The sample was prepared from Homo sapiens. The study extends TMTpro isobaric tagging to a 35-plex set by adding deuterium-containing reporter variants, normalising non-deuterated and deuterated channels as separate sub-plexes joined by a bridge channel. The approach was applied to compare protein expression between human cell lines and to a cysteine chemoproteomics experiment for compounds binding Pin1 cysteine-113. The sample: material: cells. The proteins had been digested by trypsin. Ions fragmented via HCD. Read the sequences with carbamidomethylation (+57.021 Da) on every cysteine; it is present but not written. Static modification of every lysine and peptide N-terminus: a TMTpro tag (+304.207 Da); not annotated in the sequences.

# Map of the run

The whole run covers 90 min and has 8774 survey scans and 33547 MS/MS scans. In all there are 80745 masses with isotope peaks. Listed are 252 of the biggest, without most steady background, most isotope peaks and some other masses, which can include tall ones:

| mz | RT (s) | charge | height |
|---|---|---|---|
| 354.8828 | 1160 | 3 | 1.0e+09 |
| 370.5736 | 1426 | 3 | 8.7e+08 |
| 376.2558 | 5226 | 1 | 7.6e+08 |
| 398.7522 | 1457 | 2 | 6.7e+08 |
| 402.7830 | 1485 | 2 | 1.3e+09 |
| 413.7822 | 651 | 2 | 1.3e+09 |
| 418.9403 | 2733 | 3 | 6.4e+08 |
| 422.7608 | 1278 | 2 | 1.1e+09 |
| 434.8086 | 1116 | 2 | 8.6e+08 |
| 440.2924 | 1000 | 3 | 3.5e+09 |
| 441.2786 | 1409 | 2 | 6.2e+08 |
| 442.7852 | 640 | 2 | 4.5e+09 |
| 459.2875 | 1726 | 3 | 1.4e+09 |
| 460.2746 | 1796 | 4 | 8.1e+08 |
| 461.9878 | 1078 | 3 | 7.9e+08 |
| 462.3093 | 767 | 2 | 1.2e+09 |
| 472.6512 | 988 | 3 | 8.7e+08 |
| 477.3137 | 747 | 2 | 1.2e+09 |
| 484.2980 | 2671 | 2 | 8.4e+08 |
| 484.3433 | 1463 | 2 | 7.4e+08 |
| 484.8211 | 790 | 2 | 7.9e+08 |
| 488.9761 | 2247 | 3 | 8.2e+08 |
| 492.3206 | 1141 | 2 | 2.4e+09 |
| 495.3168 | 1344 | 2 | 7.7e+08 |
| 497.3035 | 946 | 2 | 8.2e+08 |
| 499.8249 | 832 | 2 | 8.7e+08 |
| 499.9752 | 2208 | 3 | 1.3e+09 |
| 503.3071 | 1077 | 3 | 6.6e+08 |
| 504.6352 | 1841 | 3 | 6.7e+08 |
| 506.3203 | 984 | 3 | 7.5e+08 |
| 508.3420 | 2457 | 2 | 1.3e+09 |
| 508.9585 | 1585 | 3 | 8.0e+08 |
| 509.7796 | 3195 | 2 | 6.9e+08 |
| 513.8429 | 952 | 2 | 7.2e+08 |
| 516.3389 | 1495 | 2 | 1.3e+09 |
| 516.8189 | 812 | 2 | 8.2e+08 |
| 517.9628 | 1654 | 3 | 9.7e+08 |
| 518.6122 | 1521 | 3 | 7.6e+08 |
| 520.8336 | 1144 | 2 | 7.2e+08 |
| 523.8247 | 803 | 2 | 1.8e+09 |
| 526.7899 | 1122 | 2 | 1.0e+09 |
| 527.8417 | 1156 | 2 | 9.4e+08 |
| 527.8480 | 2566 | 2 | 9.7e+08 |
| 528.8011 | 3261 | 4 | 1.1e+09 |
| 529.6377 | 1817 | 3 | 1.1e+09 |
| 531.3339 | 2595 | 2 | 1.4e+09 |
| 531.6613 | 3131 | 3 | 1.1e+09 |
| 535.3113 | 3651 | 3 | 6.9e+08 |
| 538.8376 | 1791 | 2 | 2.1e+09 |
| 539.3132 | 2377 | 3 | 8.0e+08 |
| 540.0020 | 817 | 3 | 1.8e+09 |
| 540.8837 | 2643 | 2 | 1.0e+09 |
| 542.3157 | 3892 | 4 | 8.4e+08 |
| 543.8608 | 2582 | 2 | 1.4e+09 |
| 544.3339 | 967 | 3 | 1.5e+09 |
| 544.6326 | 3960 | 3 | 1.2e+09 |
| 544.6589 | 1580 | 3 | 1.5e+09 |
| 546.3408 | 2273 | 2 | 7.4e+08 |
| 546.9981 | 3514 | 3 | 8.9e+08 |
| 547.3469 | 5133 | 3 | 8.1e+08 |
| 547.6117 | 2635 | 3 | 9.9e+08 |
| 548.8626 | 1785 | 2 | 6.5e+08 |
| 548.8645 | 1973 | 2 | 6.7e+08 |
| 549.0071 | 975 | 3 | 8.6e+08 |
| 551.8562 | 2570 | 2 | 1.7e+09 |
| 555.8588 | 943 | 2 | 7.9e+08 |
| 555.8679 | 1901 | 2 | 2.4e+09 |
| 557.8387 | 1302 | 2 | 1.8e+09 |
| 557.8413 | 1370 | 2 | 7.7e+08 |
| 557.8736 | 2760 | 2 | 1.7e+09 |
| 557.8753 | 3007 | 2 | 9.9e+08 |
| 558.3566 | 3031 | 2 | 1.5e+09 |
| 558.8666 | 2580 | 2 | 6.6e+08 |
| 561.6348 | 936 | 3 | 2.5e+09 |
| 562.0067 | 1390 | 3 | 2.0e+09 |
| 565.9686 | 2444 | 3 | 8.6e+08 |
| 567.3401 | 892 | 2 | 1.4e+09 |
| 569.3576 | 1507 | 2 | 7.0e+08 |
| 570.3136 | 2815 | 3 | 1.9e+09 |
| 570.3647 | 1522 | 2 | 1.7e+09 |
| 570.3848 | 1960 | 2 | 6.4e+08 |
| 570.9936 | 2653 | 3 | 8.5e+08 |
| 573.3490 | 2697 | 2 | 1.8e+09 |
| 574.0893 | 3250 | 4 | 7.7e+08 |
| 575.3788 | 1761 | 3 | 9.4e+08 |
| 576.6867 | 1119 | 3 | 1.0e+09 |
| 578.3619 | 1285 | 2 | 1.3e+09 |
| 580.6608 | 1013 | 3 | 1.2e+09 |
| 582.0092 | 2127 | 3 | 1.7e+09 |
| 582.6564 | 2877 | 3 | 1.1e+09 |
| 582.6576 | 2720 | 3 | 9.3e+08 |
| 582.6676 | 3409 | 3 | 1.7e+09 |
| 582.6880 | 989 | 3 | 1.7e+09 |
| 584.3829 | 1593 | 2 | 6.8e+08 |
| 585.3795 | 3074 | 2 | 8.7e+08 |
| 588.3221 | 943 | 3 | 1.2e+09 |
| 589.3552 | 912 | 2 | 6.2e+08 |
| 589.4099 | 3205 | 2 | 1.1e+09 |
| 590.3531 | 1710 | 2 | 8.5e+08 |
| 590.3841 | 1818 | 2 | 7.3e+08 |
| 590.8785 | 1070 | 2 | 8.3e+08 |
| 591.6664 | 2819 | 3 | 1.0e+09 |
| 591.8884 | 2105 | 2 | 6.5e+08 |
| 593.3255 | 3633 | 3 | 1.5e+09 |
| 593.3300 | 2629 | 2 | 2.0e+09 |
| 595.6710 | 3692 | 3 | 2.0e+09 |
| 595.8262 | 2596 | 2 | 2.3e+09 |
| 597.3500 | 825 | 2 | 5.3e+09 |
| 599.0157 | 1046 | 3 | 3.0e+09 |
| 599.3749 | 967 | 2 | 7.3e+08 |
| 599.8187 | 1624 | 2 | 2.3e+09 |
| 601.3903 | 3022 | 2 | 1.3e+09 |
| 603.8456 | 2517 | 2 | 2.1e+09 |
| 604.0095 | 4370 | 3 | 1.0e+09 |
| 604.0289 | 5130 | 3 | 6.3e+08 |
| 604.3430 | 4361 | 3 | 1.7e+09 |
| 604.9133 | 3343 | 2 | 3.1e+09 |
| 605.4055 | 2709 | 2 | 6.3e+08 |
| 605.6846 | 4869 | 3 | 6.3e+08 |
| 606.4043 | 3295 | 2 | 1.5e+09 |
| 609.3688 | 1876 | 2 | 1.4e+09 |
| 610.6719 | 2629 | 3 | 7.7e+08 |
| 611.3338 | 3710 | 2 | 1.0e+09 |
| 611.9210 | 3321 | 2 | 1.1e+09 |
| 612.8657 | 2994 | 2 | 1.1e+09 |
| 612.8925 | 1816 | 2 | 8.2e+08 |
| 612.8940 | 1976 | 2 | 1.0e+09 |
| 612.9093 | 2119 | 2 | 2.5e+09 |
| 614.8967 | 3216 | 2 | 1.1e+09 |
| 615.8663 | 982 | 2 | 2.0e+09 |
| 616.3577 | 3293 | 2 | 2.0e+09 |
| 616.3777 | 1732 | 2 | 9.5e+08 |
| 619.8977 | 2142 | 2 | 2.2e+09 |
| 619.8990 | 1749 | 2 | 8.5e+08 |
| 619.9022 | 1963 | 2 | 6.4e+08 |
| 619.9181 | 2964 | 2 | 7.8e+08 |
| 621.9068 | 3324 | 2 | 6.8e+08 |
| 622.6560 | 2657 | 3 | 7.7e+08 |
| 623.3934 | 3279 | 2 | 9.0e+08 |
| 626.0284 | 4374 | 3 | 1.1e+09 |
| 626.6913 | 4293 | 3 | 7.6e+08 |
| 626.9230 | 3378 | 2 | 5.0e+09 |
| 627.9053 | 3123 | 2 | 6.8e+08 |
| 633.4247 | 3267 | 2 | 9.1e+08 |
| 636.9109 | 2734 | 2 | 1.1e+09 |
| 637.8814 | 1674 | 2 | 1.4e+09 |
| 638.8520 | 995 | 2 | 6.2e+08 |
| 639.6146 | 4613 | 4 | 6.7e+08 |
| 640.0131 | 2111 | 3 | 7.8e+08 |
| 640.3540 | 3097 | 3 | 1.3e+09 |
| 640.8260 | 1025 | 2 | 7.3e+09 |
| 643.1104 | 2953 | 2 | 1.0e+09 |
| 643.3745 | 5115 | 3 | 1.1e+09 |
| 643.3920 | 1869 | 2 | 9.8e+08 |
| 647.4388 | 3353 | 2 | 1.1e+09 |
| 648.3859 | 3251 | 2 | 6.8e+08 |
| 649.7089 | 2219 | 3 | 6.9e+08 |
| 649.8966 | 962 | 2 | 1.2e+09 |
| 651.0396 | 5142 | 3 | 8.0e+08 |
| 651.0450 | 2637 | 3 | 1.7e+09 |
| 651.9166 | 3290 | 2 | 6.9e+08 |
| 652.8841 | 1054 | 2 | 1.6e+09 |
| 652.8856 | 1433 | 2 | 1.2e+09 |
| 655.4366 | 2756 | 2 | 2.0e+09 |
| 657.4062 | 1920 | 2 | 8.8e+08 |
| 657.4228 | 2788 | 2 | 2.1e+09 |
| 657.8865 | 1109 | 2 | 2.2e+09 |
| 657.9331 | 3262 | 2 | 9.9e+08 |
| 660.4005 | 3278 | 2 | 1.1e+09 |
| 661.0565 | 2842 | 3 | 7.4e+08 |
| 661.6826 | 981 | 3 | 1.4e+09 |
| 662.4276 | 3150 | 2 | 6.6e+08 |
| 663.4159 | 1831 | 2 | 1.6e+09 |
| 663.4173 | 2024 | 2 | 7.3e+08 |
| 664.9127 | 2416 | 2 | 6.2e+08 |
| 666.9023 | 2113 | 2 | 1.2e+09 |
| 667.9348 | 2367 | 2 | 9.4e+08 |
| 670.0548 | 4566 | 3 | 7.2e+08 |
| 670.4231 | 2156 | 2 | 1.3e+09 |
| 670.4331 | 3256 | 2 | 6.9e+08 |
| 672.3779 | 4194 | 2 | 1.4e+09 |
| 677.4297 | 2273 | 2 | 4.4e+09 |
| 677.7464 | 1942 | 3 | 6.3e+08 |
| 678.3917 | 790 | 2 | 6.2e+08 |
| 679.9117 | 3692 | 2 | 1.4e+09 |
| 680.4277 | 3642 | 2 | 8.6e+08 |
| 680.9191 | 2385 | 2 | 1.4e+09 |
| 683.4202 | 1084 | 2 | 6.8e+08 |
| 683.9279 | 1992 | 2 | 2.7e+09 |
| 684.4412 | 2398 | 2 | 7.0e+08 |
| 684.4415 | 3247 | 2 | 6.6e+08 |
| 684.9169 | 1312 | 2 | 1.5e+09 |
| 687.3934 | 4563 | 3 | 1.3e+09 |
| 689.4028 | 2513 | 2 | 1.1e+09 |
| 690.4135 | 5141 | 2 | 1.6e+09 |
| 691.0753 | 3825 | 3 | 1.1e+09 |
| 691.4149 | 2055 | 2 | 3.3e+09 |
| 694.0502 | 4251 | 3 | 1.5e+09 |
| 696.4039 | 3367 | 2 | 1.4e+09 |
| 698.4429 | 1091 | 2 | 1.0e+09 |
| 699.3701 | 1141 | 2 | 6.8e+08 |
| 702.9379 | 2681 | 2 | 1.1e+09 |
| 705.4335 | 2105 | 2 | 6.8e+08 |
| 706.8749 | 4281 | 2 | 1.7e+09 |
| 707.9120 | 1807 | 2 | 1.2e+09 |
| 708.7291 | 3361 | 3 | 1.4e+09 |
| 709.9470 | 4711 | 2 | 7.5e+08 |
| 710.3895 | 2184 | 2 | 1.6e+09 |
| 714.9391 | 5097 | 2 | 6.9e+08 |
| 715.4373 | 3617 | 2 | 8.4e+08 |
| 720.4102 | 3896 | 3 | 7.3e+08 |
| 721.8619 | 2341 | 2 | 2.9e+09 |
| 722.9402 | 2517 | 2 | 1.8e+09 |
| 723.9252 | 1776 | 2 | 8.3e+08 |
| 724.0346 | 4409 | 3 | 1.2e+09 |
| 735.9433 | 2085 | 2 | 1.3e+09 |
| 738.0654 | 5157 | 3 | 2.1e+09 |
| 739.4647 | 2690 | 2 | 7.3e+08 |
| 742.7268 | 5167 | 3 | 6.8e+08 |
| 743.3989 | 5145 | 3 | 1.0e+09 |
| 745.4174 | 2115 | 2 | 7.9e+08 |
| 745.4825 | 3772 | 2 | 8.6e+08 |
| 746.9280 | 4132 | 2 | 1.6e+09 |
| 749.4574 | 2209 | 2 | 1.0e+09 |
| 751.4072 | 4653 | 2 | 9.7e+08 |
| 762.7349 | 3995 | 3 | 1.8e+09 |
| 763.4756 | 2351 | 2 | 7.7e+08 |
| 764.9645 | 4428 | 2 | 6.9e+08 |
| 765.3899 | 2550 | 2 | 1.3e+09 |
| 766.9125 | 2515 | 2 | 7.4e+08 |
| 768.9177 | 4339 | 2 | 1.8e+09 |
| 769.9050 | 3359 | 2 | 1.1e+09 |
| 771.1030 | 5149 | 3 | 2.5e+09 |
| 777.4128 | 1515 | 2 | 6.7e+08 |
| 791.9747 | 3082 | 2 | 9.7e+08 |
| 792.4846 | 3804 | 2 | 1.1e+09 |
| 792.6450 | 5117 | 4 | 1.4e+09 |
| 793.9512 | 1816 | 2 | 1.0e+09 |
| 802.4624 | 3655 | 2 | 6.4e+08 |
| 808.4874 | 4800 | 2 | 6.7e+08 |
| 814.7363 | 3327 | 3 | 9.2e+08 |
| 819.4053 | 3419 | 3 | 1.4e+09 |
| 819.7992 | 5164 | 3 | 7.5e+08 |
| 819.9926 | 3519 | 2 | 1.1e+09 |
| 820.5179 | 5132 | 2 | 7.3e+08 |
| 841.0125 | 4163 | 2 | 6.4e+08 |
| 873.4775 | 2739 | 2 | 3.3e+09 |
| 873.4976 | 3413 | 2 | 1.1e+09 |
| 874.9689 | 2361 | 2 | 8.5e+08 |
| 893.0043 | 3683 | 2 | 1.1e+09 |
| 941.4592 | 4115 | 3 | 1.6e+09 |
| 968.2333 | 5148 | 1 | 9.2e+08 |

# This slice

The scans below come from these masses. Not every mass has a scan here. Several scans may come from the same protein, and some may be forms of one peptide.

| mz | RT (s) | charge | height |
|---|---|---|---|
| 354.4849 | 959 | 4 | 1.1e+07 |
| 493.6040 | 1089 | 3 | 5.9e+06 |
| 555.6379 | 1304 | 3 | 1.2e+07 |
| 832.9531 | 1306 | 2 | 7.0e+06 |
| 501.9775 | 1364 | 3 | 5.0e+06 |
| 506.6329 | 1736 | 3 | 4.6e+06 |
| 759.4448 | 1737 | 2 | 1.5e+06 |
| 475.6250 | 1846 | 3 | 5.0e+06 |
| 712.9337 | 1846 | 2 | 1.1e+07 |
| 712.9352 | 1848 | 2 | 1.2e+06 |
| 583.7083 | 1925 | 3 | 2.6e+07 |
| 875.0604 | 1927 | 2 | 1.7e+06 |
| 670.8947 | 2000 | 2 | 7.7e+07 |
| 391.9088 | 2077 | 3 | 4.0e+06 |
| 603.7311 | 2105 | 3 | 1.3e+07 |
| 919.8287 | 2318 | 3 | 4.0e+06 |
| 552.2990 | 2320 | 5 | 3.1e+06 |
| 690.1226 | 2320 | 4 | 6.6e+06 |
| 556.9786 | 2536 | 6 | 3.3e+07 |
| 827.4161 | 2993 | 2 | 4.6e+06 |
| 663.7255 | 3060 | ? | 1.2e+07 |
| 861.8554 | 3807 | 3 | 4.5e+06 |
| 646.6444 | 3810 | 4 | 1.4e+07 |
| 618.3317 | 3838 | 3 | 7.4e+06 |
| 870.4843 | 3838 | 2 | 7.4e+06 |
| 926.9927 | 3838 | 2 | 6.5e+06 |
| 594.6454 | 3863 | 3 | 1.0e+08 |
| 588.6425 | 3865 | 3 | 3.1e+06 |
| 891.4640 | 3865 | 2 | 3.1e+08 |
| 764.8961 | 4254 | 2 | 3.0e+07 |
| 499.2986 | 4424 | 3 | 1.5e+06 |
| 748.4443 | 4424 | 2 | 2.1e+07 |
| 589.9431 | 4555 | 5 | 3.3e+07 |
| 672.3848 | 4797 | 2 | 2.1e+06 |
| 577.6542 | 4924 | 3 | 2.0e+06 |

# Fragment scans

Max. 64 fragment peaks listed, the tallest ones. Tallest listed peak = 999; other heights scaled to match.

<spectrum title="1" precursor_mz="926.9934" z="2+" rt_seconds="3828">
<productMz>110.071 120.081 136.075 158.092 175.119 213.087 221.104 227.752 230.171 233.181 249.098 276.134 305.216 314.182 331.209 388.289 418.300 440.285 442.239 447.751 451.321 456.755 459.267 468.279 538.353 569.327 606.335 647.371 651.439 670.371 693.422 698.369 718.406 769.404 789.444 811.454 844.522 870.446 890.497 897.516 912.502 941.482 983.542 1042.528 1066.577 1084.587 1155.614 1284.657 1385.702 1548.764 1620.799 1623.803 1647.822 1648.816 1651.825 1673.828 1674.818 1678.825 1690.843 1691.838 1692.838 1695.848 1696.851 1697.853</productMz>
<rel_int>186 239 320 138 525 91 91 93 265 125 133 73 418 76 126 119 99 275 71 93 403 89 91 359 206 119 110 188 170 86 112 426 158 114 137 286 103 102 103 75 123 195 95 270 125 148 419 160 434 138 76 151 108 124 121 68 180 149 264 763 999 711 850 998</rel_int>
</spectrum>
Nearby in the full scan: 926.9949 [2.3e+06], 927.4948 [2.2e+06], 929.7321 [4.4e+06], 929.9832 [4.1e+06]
Assignments: y1 175.12, y3 331.21, y4 459.27, y5 606.34, y6 769.40, y7 870.45, y8 941.48, y9 1042.53, y10 1155.61, y11 1284.66, y12 1385.70, b1 468.28, b2 569.33, b3 698.37, b4 811.45, b5 912.50, b6 983.54, b7 1084.59, y1-NH3 158.09, y3-NH3 314.18, y4-NH3 442.24, b7-H2O 1066.58, a1 440.29, a3 670.37, imm F 120.08, imm Y 136.08, whole tag 305.22
Top candidate: YTEITATYFQGVR
Estimated confidence: 0.99
Source protein: Glycogen debranching enzyme (AGL, P35573)

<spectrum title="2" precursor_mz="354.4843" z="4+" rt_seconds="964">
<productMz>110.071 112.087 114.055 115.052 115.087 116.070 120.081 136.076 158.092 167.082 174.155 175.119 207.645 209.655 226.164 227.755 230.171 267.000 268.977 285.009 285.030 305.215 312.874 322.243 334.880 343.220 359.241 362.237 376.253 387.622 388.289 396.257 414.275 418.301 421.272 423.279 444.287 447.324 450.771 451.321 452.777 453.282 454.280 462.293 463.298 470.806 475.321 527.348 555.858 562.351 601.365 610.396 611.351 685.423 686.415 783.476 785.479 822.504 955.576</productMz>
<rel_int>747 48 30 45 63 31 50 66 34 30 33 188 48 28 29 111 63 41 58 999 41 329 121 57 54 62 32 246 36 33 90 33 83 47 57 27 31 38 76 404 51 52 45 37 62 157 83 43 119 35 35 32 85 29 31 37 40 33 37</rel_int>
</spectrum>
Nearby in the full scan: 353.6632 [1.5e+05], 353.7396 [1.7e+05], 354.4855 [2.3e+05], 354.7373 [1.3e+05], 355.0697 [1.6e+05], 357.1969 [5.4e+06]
Assignments: y1 451.32, y1²⁺ 226.16, y3²⁺ 343.22, y4²⁺ 421.27, y5²⁺ 470.81, y6²⁺ 527.35, b1 362.24, b2 475.32, b5²⁺ 414.28, y5-NH3²⁺ 462.29, a2 447.32, imm H 110.07, imm R-NH3 112.09, whole tag 305.22
Top candidate: GLVRPHK
Estimated confidence: 0.99
Source protein: Probable ATP-dependent RNA helicase DDX56 (DDX56, Q9NY93)

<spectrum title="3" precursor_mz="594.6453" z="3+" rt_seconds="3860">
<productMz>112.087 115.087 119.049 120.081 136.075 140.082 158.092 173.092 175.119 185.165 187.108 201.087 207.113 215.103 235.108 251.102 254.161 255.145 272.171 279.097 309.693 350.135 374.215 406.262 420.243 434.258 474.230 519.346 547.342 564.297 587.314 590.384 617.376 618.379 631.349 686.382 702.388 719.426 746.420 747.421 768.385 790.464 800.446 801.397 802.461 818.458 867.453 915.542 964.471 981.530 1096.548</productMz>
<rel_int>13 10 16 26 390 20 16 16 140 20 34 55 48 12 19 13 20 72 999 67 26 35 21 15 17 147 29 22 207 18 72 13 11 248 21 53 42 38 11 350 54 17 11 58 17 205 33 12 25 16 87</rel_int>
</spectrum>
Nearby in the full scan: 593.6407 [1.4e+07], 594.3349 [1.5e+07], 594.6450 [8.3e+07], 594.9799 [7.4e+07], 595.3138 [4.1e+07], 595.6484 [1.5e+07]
Assignments: y1 175.12, y2 272.17, y4 474.23, y5 587.31, y6 686.38, y8 964.47, b1 434.26, b2 547.34, b3 618.38, b4 747.42, b5 818.46, b6 981.53, b7 1096.55, y1-NH3 158.09, y2-H2O 254.16, y2-NH3 255.15, b5-H2O 800.45, a1 406.26, a2 519.35, a3 590.38, a4 719.43, a5 790.46, internal-AE-CO 173.09, internal-DV-CO 187.11, internal-AE 201.09, internal-AY-CO 207.11, internal-DV 215.10, internal-AY 235.11, internal-YD-CO 251.10, internal-YD 279.10, internal-AYD 350.14, imm R-NH3 112.09, imm Y 136.08
Top candidate: EIAEAYDVLSDPR
Estimated confidence: 0.99
Source protein: DnaJ homolog subfamily B member 1 (DNAJB1, P25685)

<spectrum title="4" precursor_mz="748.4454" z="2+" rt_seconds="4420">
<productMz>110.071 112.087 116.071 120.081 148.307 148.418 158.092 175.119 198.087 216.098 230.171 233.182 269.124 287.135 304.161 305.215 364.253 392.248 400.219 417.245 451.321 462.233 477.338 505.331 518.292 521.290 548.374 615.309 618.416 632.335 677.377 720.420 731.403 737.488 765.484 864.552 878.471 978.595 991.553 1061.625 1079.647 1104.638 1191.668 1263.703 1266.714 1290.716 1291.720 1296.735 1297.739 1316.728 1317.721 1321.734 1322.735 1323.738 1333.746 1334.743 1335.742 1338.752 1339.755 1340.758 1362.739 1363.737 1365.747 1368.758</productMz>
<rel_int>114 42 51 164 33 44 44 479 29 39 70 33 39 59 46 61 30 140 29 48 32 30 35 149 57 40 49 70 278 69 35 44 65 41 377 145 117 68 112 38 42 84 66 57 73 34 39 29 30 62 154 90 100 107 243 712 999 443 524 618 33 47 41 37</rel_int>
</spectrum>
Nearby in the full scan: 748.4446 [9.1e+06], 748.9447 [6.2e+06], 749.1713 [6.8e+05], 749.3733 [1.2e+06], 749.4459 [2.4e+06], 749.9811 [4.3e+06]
Assignments: y1 175.12, y2 304.16, y3 417.25, y4 518.29, y5 632.34, y6 731.40, y7 878.47, y8 991.55, y9 1104.64, b1 392.25, b2 505.33, b3 618.42, b4 765.48, b5 864.55, b6 978.60, b7 1079.65, y1-NH3 158.09, y2-NH3 287.14, y3-NH3 400.22, y5-NH3 615.31, b7-H2O 1061.63, a1 364.25, a2 477.34, a4 737.49, internal-FVNT 462.23, imm R-NH3 112.09, imm F 120.08, whole tag 305.22
Top candidate: SLLFVNTLER
Estimated confidence: 0.99
Source protein: Probable ATP-dependent RNA helicase DDX56 (DDX56, Q9NY93)

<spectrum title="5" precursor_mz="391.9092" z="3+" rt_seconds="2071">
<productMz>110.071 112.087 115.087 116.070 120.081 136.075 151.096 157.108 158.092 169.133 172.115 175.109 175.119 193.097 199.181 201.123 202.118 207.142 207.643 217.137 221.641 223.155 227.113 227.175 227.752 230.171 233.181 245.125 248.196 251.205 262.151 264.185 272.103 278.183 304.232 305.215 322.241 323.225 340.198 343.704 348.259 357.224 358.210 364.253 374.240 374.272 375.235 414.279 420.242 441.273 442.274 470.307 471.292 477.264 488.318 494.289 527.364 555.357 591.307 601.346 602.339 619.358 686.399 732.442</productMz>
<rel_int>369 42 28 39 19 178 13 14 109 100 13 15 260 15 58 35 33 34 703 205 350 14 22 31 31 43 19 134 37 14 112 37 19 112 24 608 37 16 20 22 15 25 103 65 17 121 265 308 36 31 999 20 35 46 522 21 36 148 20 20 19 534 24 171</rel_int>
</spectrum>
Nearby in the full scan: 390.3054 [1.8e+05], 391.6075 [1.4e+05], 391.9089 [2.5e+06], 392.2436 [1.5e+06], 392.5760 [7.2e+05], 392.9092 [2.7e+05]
Assignments: y1 175.12, y2 262.15, y3 375.24, y4 488.32, y5 619.36, y6 732.44, b1 442.27, b1²⁺ 221.64, b2 555.36, b2²⁺ 278.18, b3 686.40, b3²⁺ 343.70, y1-H2O 157.11, y1-NH3 158.09, y2-NH3 245.13, y3-H2O 357.22, y3-NH3 358.21, y4-H2O 470.31, y4-NH3 471.29, y5-H2O 601.35, y5-NH3 602.34, a1 414.28, a2 527.36, internal-LL-CO 199.18, internal-LS 201.12, internal-LL 227.18, imm H 110.07, imm R-NH3 112.09, whole tag 305.22
Top candidate: HLMLLSR
Estimated confidence: 0.99
Source protein: Replication factor C subunit 1 (RFC1, P35251)

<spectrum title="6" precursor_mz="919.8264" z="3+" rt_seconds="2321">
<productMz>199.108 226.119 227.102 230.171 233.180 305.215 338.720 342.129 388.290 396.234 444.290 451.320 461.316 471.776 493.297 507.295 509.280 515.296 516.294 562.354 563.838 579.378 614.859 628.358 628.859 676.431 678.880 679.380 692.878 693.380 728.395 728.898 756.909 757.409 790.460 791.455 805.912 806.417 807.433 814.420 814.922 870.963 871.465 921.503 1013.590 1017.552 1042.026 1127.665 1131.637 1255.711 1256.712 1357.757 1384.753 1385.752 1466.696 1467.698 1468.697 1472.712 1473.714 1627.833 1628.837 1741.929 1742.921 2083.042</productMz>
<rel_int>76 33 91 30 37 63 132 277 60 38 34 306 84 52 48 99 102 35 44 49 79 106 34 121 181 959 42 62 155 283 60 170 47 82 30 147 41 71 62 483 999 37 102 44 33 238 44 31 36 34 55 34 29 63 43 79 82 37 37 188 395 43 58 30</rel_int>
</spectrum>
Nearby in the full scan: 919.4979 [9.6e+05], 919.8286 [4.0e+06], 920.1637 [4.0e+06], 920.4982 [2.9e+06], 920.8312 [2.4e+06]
Assignments: y1 451.32, y2 579.38, y3 676.43, y3²⁺ 338.72, y4 791.46, y4²⁺ 396.23, y6 1017.55, y6²⁺ 509.28, b1 461.32, b6²⁺ 471.78, b7 1013.59, b7²⁺ 507.30, b8²⁺ 563.84, b9 1255.71, b9²⁺ 628.36, b10 1384.75, b10²⁺ 692.88, b11²⁺ 728.40, b12²⁺ 756.91, b13 1627.83, b13²⁺ 814.42, b14²⁺ 870.96, y2-NH3 562.35, b13-NH3²⁺ 805.91, internal-PE-CO 199.11, internal-PQ 226.12, internal-PE 227.10, internal-PED 342.13, whole tag 305.22, b9²⁺ M+1 628.86, b12²⁺ M+1 757.41, b13-NH3²⁺ M+1 806.42
Top candidate: RPGQAQALEEAGDLPEDPQK
Estimated confidence: 0.99
Source protein: Solute carrier family 38 member 10 (SLC38A10, Q9HBR0)

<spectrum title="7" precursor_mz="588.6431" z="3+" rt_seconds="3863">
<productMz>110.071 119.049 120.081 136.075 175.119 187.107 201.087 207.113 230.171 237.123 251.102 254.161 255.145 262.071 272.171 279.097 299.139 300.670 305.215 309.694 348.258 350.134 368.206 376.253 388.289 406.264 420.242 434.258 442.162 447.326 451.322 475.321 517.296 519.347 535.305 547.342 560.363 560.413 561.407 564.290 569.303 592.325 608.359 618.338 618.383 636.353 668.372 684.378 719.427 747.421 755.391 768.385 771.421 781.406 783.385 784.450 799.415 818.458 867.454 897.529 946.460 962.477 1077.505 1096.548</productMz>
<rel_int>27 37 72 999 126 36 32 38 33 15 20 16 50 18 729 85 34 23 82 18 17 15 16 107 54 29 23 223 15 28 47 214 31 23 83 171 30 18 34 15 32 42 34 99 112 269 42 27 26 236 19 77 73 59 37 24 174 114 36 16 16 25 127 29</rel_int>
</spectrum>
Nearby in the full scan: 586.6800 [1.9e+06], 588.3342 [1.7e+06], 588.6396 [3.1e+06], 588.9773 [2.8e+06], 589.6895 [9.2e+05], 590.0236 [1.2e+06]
Relative to scan 3, the neutral mass is about 18.01 Da lighter. Shared peaks include scan 3's b1, b2, b3, b4, b5, b7, y1 and y2. Shifted by that mass: that scan's y5 to 569.30, y6 to 668.37, y8 to 946.46.
Assignments: y1 175.12, y2 272.17, y5 569.30, y6 668.37, y8 946.46, b1 434.26, b2 547.34, b3 618.38, b4 747.42, b5 818.46, b7 1096.55, y2-H2O 254.16, y2-NH3 255.15, a1 406.26, a2 519.35, a4 719.43, internal-AE 201.09, internal-YD-CO 251.10, internal-YD 279.10, internal-AYD 350.13, imm Y 136.08, whole tag 305.22
Top candidate: EIAEAYDVLS(-h2o)DPR
Estimated confidence: 0.50
Competing matches: EIAEAYDVLSD(-h2o)PR (0.35)
Positional isomers that this scan does not fully resolve.
Source protein: DnaJ homolog subfamily B member 1 (DNAJB1, P25685)

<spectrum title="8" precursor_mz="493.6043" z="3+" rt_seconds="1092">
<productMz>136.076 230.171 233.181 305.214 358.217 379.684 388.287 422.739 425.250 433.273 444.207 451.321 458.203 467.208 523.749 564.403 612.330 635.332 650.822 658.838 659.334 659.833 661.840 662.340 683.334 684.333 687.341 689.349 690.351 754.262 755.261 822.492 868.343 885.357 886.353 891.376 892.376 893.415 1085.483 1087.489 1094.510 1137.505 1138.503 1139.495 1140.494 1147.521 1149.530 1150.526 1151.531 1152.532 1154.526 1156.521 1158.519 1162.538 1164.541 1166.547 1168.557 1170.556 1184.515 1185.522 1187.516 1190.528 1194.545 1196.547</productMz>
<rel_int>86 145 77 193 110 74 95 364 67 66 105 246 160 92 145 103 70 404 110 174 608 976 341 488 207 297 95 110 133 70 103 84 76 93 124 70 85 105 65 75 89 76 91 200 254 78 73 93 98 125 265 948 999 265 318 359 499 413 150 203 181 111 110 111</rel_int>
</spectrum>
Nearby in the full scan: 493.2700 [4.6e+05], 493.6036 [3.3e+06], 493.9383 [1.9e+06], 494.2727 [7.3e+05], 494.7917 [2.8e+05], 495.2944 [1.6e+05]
Assignments: y1 451.32, y2 564.40, y3²⁺ 358.22, y4²⁺ 422.74, b2 433.27, b4 635.33, whole tag 305.21
Top candidate: GASDEEIK with a sodium ion in place of a proton (+21.982 Da); the site is not settled
Estimated confidence: 0.40
Source protein: DnaJ homolog subfamily B member 1 (DNAJB1, P25685), if the peptide is right

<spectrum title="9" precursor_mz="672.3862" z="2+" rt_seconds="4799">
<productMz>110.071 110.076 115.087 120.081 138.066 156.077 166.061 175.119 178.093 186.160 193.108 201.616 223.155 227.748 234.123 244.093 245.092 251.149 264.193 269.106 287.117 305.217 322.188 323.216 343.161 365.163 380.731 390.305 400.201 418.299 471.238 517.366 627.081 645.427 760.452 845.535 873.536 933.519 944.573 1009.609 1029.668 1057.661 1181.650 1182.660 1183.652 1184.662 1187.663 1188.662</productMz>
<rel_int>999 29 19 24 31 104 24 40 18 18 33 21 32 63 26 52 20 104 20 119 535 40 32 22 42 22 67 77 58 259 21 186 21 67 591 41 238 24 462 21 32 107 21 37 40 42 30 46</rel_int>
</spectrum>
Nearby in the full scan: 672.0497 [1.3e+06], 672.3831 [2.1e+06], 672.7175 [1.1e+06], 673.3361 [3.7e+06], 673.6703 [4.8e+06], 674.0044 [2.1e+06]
Assignments: y2 287.12, y3 400.20, y4 471.24, b1 418.30, b2 517.37, b3 645.43, b4 760.45, b5 873.54, b6 944.57, b7 1057.66, y2-H2O 269.11, a1 390.31, a7 1029.67, internal-LH-CO 223.16, internal-QD 244.09, internal-LH 251.15, internal-ALH 322.19, internal-VQD 343.16, imm H 110.07, whole tag 305.22
Top candidate: IVQDLALHM
Estimated confidence: 0.99
Source protein: Replication factor C subunit 1 (RFC1, P35251)

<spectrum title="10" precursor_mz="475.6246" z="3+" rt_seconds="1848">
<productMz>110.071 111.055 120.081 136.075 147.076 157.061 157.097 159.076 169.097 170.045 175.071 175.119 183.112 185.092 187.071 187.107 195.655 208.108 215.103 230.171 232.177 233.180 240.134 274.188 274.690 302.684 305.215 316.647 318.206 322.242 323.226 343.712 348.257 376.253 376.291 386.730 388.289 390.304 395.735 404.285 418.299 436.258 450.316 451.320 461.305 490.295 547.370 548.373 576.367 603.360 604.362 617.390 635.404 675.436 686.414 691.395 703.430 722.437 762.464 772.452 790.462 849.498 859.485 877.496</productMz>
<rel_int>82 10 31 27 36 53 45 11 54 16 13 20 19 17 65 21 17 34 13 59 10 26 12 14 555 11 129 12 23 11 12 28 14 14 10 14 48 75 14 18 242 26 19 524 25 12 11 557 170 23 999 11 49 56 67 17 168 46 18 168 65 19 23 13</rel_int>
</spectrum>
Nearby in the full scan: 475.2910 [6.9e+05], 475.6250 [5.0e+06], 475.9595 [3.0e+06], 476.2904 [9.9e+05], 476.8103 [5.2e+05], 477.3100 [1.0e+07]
Assignments: y1 451.32, y2 548.37, y2²⁺ 274.69, y3 635.40, y3²⁺ 318.21, y4 722.44, b1 418.30, b3 604.36, b4 703.43, b5 790.46, b6 877.50, y3-H2O 617.39, b5-H2O 772.45, b6-H2O 859.49, a1 390.30, a3 576.37, a4 675.44, a5 762.46, a6 849.50, internal-SS-CO 147.08, internal-SS-H2O 157.06, internal-SP-CO 157.10, internal-GE-CO 159.08, internal-VS-H2O 169.10, internal-SS 175.07, internal-SP 185.09, internal-GE 187.07, internal-VS 187.11, whole tag 305.22
Top candidate: IGEVSSPK
Estimated confidence: 0.99
Source protein: Replication factor C subunit 1 (RFC1, P35251)

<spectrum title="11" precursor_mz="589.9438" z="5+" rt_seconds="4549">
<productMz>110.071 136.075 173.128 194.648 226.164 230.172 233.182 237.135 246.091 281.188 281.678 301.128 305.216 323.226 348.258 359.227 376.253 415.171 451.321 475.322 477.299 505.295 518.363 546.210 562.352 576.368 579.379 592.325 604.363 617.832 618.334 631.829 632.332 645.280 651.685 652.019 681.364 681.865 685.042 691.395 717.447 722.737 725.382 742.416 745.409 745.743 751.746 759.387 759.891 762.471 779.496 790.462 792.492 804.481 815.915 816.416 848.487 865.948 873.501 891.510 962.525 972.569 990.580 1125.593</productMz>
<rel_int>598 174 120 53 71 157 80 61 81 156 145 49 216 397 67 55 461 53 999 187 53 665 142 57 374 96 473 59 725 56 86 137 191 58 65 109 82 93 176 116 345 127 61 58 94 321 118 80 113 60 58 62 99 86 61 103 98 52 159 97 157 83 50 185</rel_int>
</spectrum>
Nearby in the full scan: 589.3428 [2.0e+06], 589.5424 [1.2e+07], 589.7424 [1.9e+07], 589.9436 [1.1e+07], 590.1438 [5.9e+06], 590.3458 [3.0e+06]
Assignments: y1 451.32, y1²⁺ 226.16, b2 475.32, b3 562.35, b4 691.40, b6 962.53, b10²⁺ 681.87, b11²⁺ 725.38, whole tag 305.22
Top candidate: VASERDTDIASLQEELKK picked at isotope +1
Estimated confidence: 0.65
Source protein: Sarcolemmal membrane-associated protein (SLMAP, Q14BN4), if the peptide is right

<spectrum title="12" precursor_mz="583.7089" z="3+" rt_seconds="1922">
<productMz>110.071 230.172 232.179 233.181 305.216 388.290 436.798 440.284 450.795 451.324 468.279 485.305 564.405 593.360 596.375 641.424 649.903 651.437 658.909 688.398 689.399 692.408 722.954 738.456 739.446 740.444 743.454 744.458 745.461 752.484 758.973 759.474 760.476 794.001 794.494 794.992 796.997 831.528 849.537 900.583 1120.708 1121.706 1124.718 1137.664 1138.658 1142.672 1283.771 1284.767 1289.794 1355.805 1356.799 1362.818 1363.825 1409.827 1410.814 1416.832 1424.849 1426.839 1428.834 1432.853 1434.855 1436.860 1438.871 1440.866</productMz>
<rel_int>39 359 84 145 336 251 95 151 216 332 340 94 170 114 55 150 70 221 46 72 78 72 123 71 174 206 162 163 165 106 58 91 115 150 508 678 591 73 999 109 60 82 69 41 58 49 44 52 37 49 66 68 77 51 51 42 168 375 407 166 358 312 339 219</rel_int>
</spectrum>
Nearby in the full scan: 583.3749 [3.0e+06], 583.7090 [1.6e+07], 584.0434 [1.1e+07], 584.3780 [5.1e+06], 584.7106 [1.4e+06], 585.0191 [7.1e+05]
Assignments: y1 451.32, y2 564.41, y3 651.44, y4 752.48, y5 849.54, y6²⁺ 641.42, b1 468.28, b2 900.58, b2²⁺ 450.80, b5²⁺ 593.36, b6²⁺ 649.90, y5-H2O 831.53, a1 440.28, whole tag 305.22
Top candidate: YKPTSLK
Estimated confidence: 0.99
Source protein: Replication factor C subunit 1 (RFC1, P35251)

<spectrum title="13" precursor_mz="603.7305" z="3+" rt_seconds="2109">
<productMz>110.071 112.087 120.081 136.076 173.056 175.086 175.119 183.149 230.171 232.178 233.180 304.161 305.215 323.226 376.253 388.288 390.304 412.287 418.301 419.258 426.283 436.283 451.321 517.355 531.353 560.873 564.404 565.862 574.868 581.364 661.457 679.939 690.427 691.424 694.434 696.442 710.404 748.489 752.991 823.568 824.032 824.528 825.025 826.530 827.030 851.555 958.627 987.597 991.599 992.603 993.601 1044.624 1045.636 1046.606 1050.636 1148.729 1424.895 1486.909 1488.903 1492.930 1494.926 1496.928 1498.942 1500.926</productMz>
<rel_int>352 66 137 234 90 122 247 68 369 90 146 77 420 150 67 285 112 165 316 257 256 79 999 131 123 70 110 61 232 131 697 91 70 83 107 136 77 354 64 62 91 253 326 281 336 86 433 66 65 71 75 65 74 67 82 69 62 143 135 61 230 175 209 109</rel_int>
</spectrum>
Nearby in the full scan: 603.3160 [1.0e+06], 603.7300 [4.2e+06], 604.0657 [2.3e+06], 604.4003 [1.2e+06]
Assignments: y1 451.32, y2 564.40, y3 661.46, y4 748.49, y6 958.63, b1 419.26, b2 851.56, b2²⁺ 426.28, b4²⁺ 531.35, b5 1148.73, b5²⁺ 574.87, b7²⁺ 679.94, b5-H2O²⁺ 565.86, a2 823.57, whole tag 305.22
Top candidate: NKPLSPIK
Estimated confidence: 0.99
Source protein: Replication factor C subunit 1 (RFC1, P35251)

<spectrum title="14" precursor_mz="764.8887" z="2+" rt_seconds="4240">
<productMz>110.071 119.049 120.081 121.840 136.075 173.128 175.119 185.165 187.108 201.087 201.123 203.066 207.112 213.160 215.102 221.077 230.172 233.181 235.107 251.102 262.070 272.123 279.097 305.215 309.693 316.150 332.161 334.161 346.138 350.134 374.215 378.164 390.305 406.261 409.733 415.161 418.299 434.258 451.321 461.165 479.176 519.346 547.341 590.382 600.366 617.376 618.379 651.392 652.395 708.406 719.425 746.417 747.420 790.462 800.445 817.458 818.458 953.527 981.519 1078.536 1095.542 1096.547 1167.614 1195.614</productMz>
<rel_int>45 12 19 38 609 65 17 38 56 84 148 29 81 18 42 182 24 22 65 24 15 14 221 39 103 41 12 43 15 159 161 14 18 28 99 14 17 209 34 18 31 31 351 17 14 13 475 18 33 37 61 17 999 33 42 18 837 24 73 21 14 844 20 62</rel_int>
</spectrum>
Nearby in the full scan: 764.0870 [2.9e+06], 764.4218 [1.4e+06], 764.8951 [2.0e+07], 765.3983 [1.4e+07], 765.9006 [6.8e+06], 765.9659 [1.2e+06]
Compared with scan 3, the neutral mass is about 253.15 Da lighter. Shared peaks include scan 3's b1, b2, b3, b4, b5, b6 and b7. Shifted by that mass: that scan's y4 to 221.08 (y2 here), y5 to 334.16 (y3 here).
Assignments: y2 221.08, y3 334.16, b1 434.26, b2 547.34, b3 618.38, b4 747.42, b5 818.46, b6 981.52, b7 1096.55, b8 1195.61, y2-H2O 203.07, y3-H2O 316.15, b3-H2O 600.37, b5-H2O 800.45, b7-H2O 1078.54, a1 406.26, a2 519.35, a3 590.38, a4 719.43, a5 790.46, a6 953.53, a8 1167.61, internal-LS-CO 173.13, internal-VL-CO 185.17, internal-DV-CO 187.11, internal-AE 201.09, internal-LS 201.12, internal-AY-CO 207.11, internal-VL 213.16, internal-DV 215.10, internal-AY 235.11, internal-YD-CO 251.10, internal-AEA 272.12, internal-YD 279.10, internal-AYD 350.13, internal-YDV 378.16, internal-EAYD 479.18, imm Y 136.08, whole tag 305.22
Top candidate: EIAEAYDVLSD
Estimated confidence: 0.99
Source protein: DnaJ homolog subfamily B member 1 (DNAJB1, P25685) (or a close relative)

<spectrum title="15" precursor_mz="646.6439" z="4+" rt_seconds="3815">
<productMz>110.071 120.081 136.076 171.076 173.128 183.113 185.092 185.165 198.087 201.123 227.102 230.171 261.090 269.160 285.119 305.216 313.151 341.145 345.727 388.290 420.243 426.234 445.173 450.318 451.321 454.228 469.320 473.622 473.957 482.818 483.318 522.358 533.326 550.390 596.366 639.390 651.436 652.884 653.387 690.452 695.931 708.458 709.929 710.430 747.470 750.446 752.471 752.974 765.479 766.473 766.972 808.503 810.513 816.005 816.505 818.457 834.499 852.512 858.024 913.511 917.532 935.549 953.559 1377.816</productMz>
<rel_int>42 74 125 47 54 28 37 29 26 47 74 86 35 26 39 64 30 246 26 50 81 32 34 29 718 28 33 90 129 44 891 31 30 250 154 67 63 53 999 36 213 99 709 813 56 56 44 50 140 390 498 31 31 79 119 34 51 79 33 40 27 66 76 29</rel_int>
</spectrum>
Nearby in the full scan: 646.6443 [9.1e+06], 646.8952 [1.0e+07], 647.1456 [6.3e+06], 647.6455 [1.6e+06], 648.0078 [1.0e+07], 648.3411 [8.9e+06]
Assignments: y1 451.32, y2 550.39, y3 651.44, y4 708.46, y5 765.48, y6 852.51, y7 953.56, b1 420.24, b2 533.33, b3²⁺ 483.32, b5²⁺ 596.37, b6²⁺ 653.39, b7²⁺ 709.93, b8²⁺ 766.47, b9²⁺ 816.01, y4-H2O 690.45, y4-H2O²⁺ 345.73, y5-H2O 747.47, y6-H2O 834.50, y7-H2O 935.55, b10-NH3²⁺ 858.02, internal-VT-CO 173.13, internal-VT-H2O 183.11, internal-VT 201.12, internal-PE 227.10, internal-PEN 341.15, internal-PENI 454.23, whole tag 305.22, b7²⁺ M+1 710.43, b8²⁺ M+1 766.97, b9²⁺ M+1 816.51
Top candidate: DLKPENILVTSGGTVK
Estimated confidence: 0.99
Source protein: Cyclin-dependent kinase 4 (CDK4, P11802)

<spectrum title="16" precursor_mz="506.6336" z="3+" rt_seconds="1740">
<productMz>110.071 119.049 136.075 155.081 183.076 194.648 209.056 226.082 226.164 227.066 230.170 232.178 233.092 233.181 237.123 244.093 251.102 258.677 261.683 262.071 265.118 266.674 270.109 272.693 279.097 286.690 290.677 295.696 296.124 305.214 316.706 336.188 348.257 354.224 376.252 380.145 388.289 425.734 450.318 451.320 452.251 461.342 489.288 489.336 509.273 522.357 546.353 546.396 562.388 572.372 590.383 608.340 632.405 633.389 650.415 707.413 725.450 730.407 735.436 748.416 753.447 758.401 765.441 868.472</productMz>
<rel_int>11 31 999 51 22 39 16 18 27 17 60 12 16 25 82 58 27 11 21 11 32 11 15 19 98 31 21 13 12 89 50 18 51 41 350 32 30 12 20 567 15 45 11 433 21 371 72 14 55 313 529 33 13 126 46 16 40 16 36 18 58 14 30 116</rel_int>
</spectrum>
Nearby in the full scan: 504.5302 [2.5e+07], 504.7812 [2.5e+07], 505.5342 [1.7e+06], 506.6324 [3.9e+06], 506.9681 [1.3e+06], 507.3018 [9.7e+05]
Assignments: y1 451.32, y1²⁺ 226.16, y2 522.36, y2²⁺ 261.68, y3 650.42, y4 765.44, b1 376.25, b2 489.34, b3 590.38, b4 753.45, b5 868.47, y3-H2O 632.41, y3-NH3 633.39, y4-NH3 748.42, b3-H2O 572.37, b4-H2O 735.44, a1 348.26, a2 461.34, a3 562.39, a4 725.45, internal-TY-CO 237.12, internal-DQ 244.09, internal-YD-CO 251.10, internal-TY 265.12, internal-YD 279.10, internal-TYD 380.15, imm Y 136.08, whole tag 305.21
Top candidate: ALTYDQAK
Estimated confidence: 0.99
Source protein: Replication factor C subunit 1 (RFC1, P35251)

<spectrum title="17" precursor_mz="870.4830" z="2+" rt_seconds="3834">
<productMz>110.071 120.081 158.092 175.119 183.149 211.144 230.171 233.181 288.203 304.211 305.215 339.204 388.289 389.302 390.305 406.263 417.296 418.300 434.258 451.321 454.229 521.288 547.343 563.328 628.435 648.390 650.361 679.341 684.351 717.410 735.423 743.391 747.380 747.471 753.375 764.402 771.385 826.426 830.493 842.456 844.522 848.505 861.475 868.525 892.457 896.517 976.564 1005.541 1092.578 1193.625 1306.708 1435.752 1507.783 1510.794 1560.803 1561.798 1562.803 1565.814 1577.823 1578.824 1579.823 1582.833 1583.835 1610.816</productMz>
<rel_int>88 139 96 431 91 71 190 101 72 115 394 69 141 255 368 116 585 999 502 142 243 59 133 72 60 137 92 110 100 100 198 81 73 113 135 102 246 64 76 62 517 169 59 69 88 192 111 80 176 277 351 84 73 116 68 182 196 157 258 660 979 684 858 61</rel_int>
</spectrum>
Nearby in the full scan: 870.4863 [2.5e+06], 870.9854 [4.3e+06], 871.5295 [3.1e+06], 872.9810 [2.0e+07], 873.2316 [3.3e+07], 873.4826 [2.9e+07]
Assignments: y1 175.12, y2 288.20, y4 563.33, y5 650.36, y6 764.40, y7 892.46, y8 1005.54, y9 1092.58, y10 1193.63, y11 1306.71, b1 434.26, b2 547.34, b3 648.39, b4 735.42, b5 848.51, b6 976.56, y1-NH3 158.09, y6-NH3 747.38, b4-H2O 717.41, b5-H2O 830.49, b10-NH3 1435.75, a1 406.26, precursor-H2O²⁺ 861.48, imm F 120.08, whole tag 305.22
Top candidate: EITSLQNSFQLR
Estimated confidence: 0.99
Source protein: Sarcolemmal membrane-associated protein (SLMAP, Q14BN4)

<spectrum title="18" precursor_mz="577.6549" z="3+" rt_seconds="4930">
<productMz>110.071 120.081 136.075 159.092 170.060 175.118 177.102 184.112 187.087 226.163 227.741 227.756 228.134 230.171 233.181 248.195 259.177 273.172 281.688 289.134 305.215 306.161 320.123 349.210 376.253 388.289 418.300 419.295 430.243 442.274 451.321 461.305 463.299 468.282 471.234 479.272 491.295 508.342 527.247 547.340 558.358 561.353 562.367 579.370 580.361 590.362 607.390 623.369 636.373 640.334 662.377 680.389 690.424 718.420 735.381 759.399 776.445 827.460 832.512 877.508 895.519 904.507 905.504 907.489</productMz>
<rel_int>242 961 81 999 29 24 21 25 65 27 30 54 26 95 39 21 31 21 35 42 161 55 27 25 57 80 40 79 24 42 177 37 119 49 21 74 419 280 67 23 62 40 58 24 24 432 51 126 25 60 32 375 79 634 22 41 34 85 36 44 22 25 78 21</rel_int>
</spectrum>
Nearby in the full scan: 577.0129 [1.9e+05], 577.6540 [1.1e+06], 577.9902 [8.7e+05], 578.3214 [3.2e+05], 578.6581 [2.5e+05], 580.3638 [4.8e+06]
Assignments: y1 451.32, y1²⁺ 226.16, y2 508.34, y3 623.37, y4 680.39, y5 827.46, b1 491.30, b2 590.36, b3 718.42, b4 904.51, y4-H2O 662.38, a1 463.30, a2 562.37, a3 690.42, internal-VQ 228.13, internal-FGD 320.12, imm F 120.08, imm W 159.09, whole tag 305.22
Top candidate: WVQWFGDGK
Estimated confidence: 0.99
Source protein: DNA (cytosine-5)-methyltransferase 3B (DNMT3B, Q9UBC3)

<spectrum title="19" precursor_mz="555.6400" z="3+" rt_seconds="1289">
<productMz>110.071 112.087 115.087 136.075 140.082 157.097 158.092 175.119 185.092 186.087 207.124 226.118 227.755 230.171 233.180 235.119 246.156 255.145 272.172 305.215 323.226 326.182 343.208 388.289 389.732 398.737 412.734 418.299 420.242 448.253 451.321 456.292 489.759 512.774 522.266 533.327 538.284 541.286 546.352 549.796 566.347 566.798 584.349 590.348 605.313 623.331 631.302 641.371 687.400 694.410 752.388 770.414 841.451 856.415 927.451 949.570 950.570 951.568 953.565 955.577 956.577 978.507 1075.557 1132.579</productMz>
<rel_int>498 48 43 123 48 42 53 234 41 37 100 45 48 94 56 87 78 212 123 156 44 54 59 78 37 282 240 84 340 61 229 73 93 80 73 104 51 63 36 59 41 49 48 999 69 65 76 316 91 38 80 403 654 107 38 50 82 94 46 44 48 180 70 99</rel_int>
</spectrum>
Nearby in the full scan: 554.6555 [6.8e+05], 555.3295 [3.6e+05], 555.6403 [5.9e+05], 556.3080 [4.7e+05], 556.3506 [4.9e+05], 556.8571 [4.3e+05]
Assignments: y1 175.12, y2 272.17, y3 343.21, y4 456.29, y5 584.35, y6 641.37, y7 770.41, y8 841.45, y9 978.51, y9²⁺ 489.76, y10 1075.56, y10²⁺ 538.28, y11 1132.58, y11²⁺ 566.80, y12²⁺ 623.33, b1 420.24, b2 533.33, b3 590.35, b4 687.40, b5²⁺ 412.73, b6²⁺ 448.25, b7²⁺ 512.77, b8²⁺ 541.29, b9²⁺ 605.31, y1-NH3 158.09, y2-NH3 255.15, y3-NH3 326.18, internal-GQ 186.09, internal-PH-CO 207.12, internal-PH 235.12, imm H 110.07, imm R-NH3 112.09, whole tag 305.22
Top candidate: DLGPHAEGQLAPR
Estimated confidence: 0.99
Source protein: Solute carrier family 38 member 10 (SLC38A10, Q9HBR0)

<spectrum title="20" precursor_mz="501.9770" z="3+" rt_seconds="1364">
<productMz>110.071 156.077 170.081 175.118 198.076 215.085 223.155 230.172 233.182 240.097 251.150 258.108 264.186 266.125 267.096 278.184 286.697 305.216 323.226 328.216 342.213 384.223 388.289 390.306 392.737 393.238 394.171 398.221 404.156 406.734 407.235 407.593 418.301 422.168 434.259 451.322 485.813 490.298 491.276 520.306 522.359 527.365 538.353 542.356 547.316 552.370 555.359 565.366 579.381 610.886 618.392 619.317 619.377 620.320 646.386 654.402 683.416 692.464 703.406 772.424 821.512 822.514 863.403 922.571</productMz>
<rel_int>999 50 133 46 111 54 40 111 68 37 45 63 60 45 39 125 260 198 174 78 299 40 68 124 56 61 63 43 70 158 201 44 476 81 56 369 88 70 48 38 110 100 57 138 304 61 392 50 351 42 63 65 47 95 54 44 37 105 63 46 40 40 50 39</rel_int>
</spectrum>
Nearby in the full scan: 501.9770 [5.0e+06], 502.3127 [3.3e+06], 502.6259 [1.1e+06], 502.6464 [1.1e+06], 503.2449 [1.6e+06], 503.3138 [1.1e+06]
Assignments: y1 451.32, y2 522.36, y3 579.38, y4 692.46, y5 821.51, b1 418.30, b2 555.36, b2²⁺ 278.18, b3 683.42, b3²⁺ 342.21, b4²⁺ 406.73, b4-NH3²⁺ 398.22, a1 390.31, a2 527.37, internal-QE-H2O 240.10, internal-QE 258.11, internal-HQ 266.13, imm H 110.07, whole tag 305.22, y5 M+1 822.51
Top candidate: LHQELGAK
Estimated confidence: 0.95
Source protein: Glycogen debranching enzyme (AGL, P35573)

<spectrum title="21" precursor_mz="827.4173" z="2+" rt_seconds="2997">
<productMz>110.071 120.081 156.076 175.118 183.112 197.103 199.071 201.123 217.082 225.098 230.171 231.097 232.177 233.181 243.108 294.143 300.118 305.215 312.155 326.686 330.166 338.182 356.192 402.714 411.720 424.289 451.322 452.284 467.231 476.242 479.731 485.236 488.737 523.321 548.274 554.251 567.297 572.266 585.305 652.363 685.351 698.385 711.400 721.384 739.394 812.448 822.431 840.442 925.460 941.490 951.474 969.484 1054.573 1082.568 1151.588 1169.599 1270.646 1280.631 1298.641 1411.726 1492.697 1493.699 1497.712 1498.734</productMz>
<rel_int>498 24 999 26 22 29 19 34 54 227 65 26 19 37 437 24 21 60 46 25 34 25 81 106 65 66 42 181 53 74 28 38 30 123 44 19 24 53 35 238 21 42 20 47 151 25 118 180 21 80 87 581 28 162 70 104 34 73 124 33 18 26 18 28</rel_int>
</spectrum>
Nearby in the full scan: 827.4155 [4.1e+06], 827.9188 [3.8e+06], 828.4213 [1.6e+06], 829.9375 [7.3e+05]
Assignments: y1 156.08, y2 243.11, y3 356.19, y4 485.24, y5 572.27, y6 685.35, b1 452.28, b2 523.32, b3 652.36, b4 739.39, b5 840.44, b6 969.48, b7 1082.57, b8 1169.60, b9 1298.64, b10 1411.73, y2-H2O 225.10, y3-H2O 338.18, y5-H2O 554.25, b4-H2O 721.38, b5-H2O 822.43, b6-H2O 951.47, b8-H2O 1151.59, b9-H2O 1280.63, a1 424.29, a4 711.40, a5 812.45, a6 941.49, a7 1054.57, a9 1270.65, internal-IS-H2O 183.11, internal-ES-H2O 199.07, internal-IS 201.12, internal-ES 217.08, internal-TE 231.10, internal-EIS-H2O 312.16, internal-EIS 330.17, imm H 110.07, imm F 120.08, whole tag 305.22
Top candidate: FAESTEISELSH
Estimated confidence: 0.99
Source protein: Thioredoxin domain-containing protein 12 (TXNDC12, O95881)

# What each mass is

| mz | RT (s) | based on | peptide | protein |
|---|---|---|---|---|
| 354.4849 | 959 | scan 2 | GLVRPHK | DDX56 |
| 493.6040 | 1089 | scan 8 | GASDEEIK with a sodium ion in place of a proton (+21.982 Da) (unlocalised) (only a guess) | DNAJB1, if the peptide is right |
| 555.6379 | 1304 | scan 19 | DLGPHAEGQLAPR | SLC38A10 |
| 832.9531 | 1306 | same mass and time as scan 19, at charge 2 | DLGPHAEGQLAPR | SLC38A10 |
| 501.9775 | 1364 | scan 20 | LHQELGAK | AGL |
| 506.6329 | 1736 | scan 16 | ALTYDQAK | RFC1 |
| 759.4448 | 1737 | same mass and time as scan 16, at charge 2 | ALTYDQAK | RFC1 |
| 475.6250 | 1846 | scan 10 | IGEVSSPK | RFC1 |
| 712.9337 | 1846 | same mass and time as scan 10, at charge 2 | IGEVSSPK | RFC1 |
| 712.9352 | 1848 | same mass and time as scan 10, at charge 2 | IGEVSSPK | RFC1 |
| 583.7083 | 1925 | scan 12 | YKPTSLK | RFC1 |
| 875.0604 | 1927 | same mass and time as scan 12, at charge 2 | YKPTSLK | RFC1 |
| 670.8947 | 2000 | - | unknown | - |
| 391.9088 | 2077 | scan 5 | HLMLLSR | RFC1 |
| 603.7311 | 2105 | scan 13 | NKPLSPIK | RFC1 |
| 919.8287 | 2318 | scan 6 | RPGQAQALEEAGDLPEDPQK | SLC38A10 |
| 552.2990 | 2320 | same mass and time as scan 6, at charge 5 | RPGQAQALEEAGDLPEDPQK | SLC38A10 |
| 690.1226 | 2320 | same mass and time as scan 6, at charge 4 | RPGQAQALEEAGDLPEDPQK | SLC38A10 |
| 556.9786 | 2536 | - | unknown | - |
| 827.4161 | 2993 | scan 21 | FAESTEISELSH | TXNDC12 |
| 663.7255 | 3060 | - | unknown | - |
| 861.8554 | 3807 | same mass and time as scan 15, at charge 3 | DLKPENILVTSGGTVK | CDK4 |
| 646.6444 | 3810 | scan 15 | DLKPENILVTSGGTVK | CDK4 |
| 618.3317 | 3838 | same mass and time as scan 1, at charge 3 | YTEITATYFQGVR | AGL |
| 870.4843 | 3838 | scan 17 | EITSLQNSFQLR | SLMAP |
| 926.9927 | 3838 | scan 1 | YTEITATYFQGVR | AGL |
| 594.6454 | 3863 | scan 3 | EIAEAYDVLSDPR | DNAJB1 |
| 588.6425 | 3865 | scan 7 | EIAEAYDVLS(-h2o)DPR (site uncertain) | DNAJB1 |
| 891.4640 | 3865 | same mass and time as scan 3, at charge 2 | EIAEAYDVLSDPR | DNAJB1 |
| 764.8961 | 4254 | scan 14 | EIAEAYDVLSD | DNAJB1 (or a close relative) |
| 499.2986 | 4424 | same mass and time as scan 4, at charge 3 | SLLFVNTLER | DDX56 |
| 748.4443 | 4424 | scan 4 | SLLFVNTLER | DDX56 |
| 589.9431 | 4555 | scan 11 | VASERDTDIASLQEELKK picked at isotope +1 (uncertain) | SLMAP, if the peptide is right |
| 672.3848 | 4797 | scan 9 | IVQDLALHM | RFC1 |
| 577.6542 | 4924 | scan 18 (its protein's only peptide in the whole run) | WVQWFGDGK | DNMT3B (rests on one peptide) |

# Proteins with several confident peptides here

- Scans 1 and 20: 2 peptides of Glycogen debranching enzyme (AGL, P35573). These scans cover residues 512-524 and 708-715 of its 1532 residues.
- Scans 2 and 4: 2 peptides of Probable ATP-dependent RNA helicase DDX56 (DDX56, Q9NY93). These scans cover residues 261-270 and 503-509 of its 547 residues.
- Scans 3, 7 and 14: 2 peptides of DnaJ homolog subfamily B member 1 (DNAJB1, P25685). These scans cover residues 47-59 of its 340 residues. 1 of the peptides could also come from a close relative. Scan 8 may belong here too.
- Scans 5, 9, 10, 12, 13 and 16: 6 peptides of Replication factor C subunit 1 (RFC1, P35251). These scans cover residues 152-159, 307-314, 590-596, 827-834, 904-910 and 975-983 of its 1148 residues.
- Scans 6 and 19: 2 peptides of Solute carrier family 38 member 10 (SLC38A10, Q9HBR0). These scans cover residues 560-579 and 1055-1067 of its 1119 residues.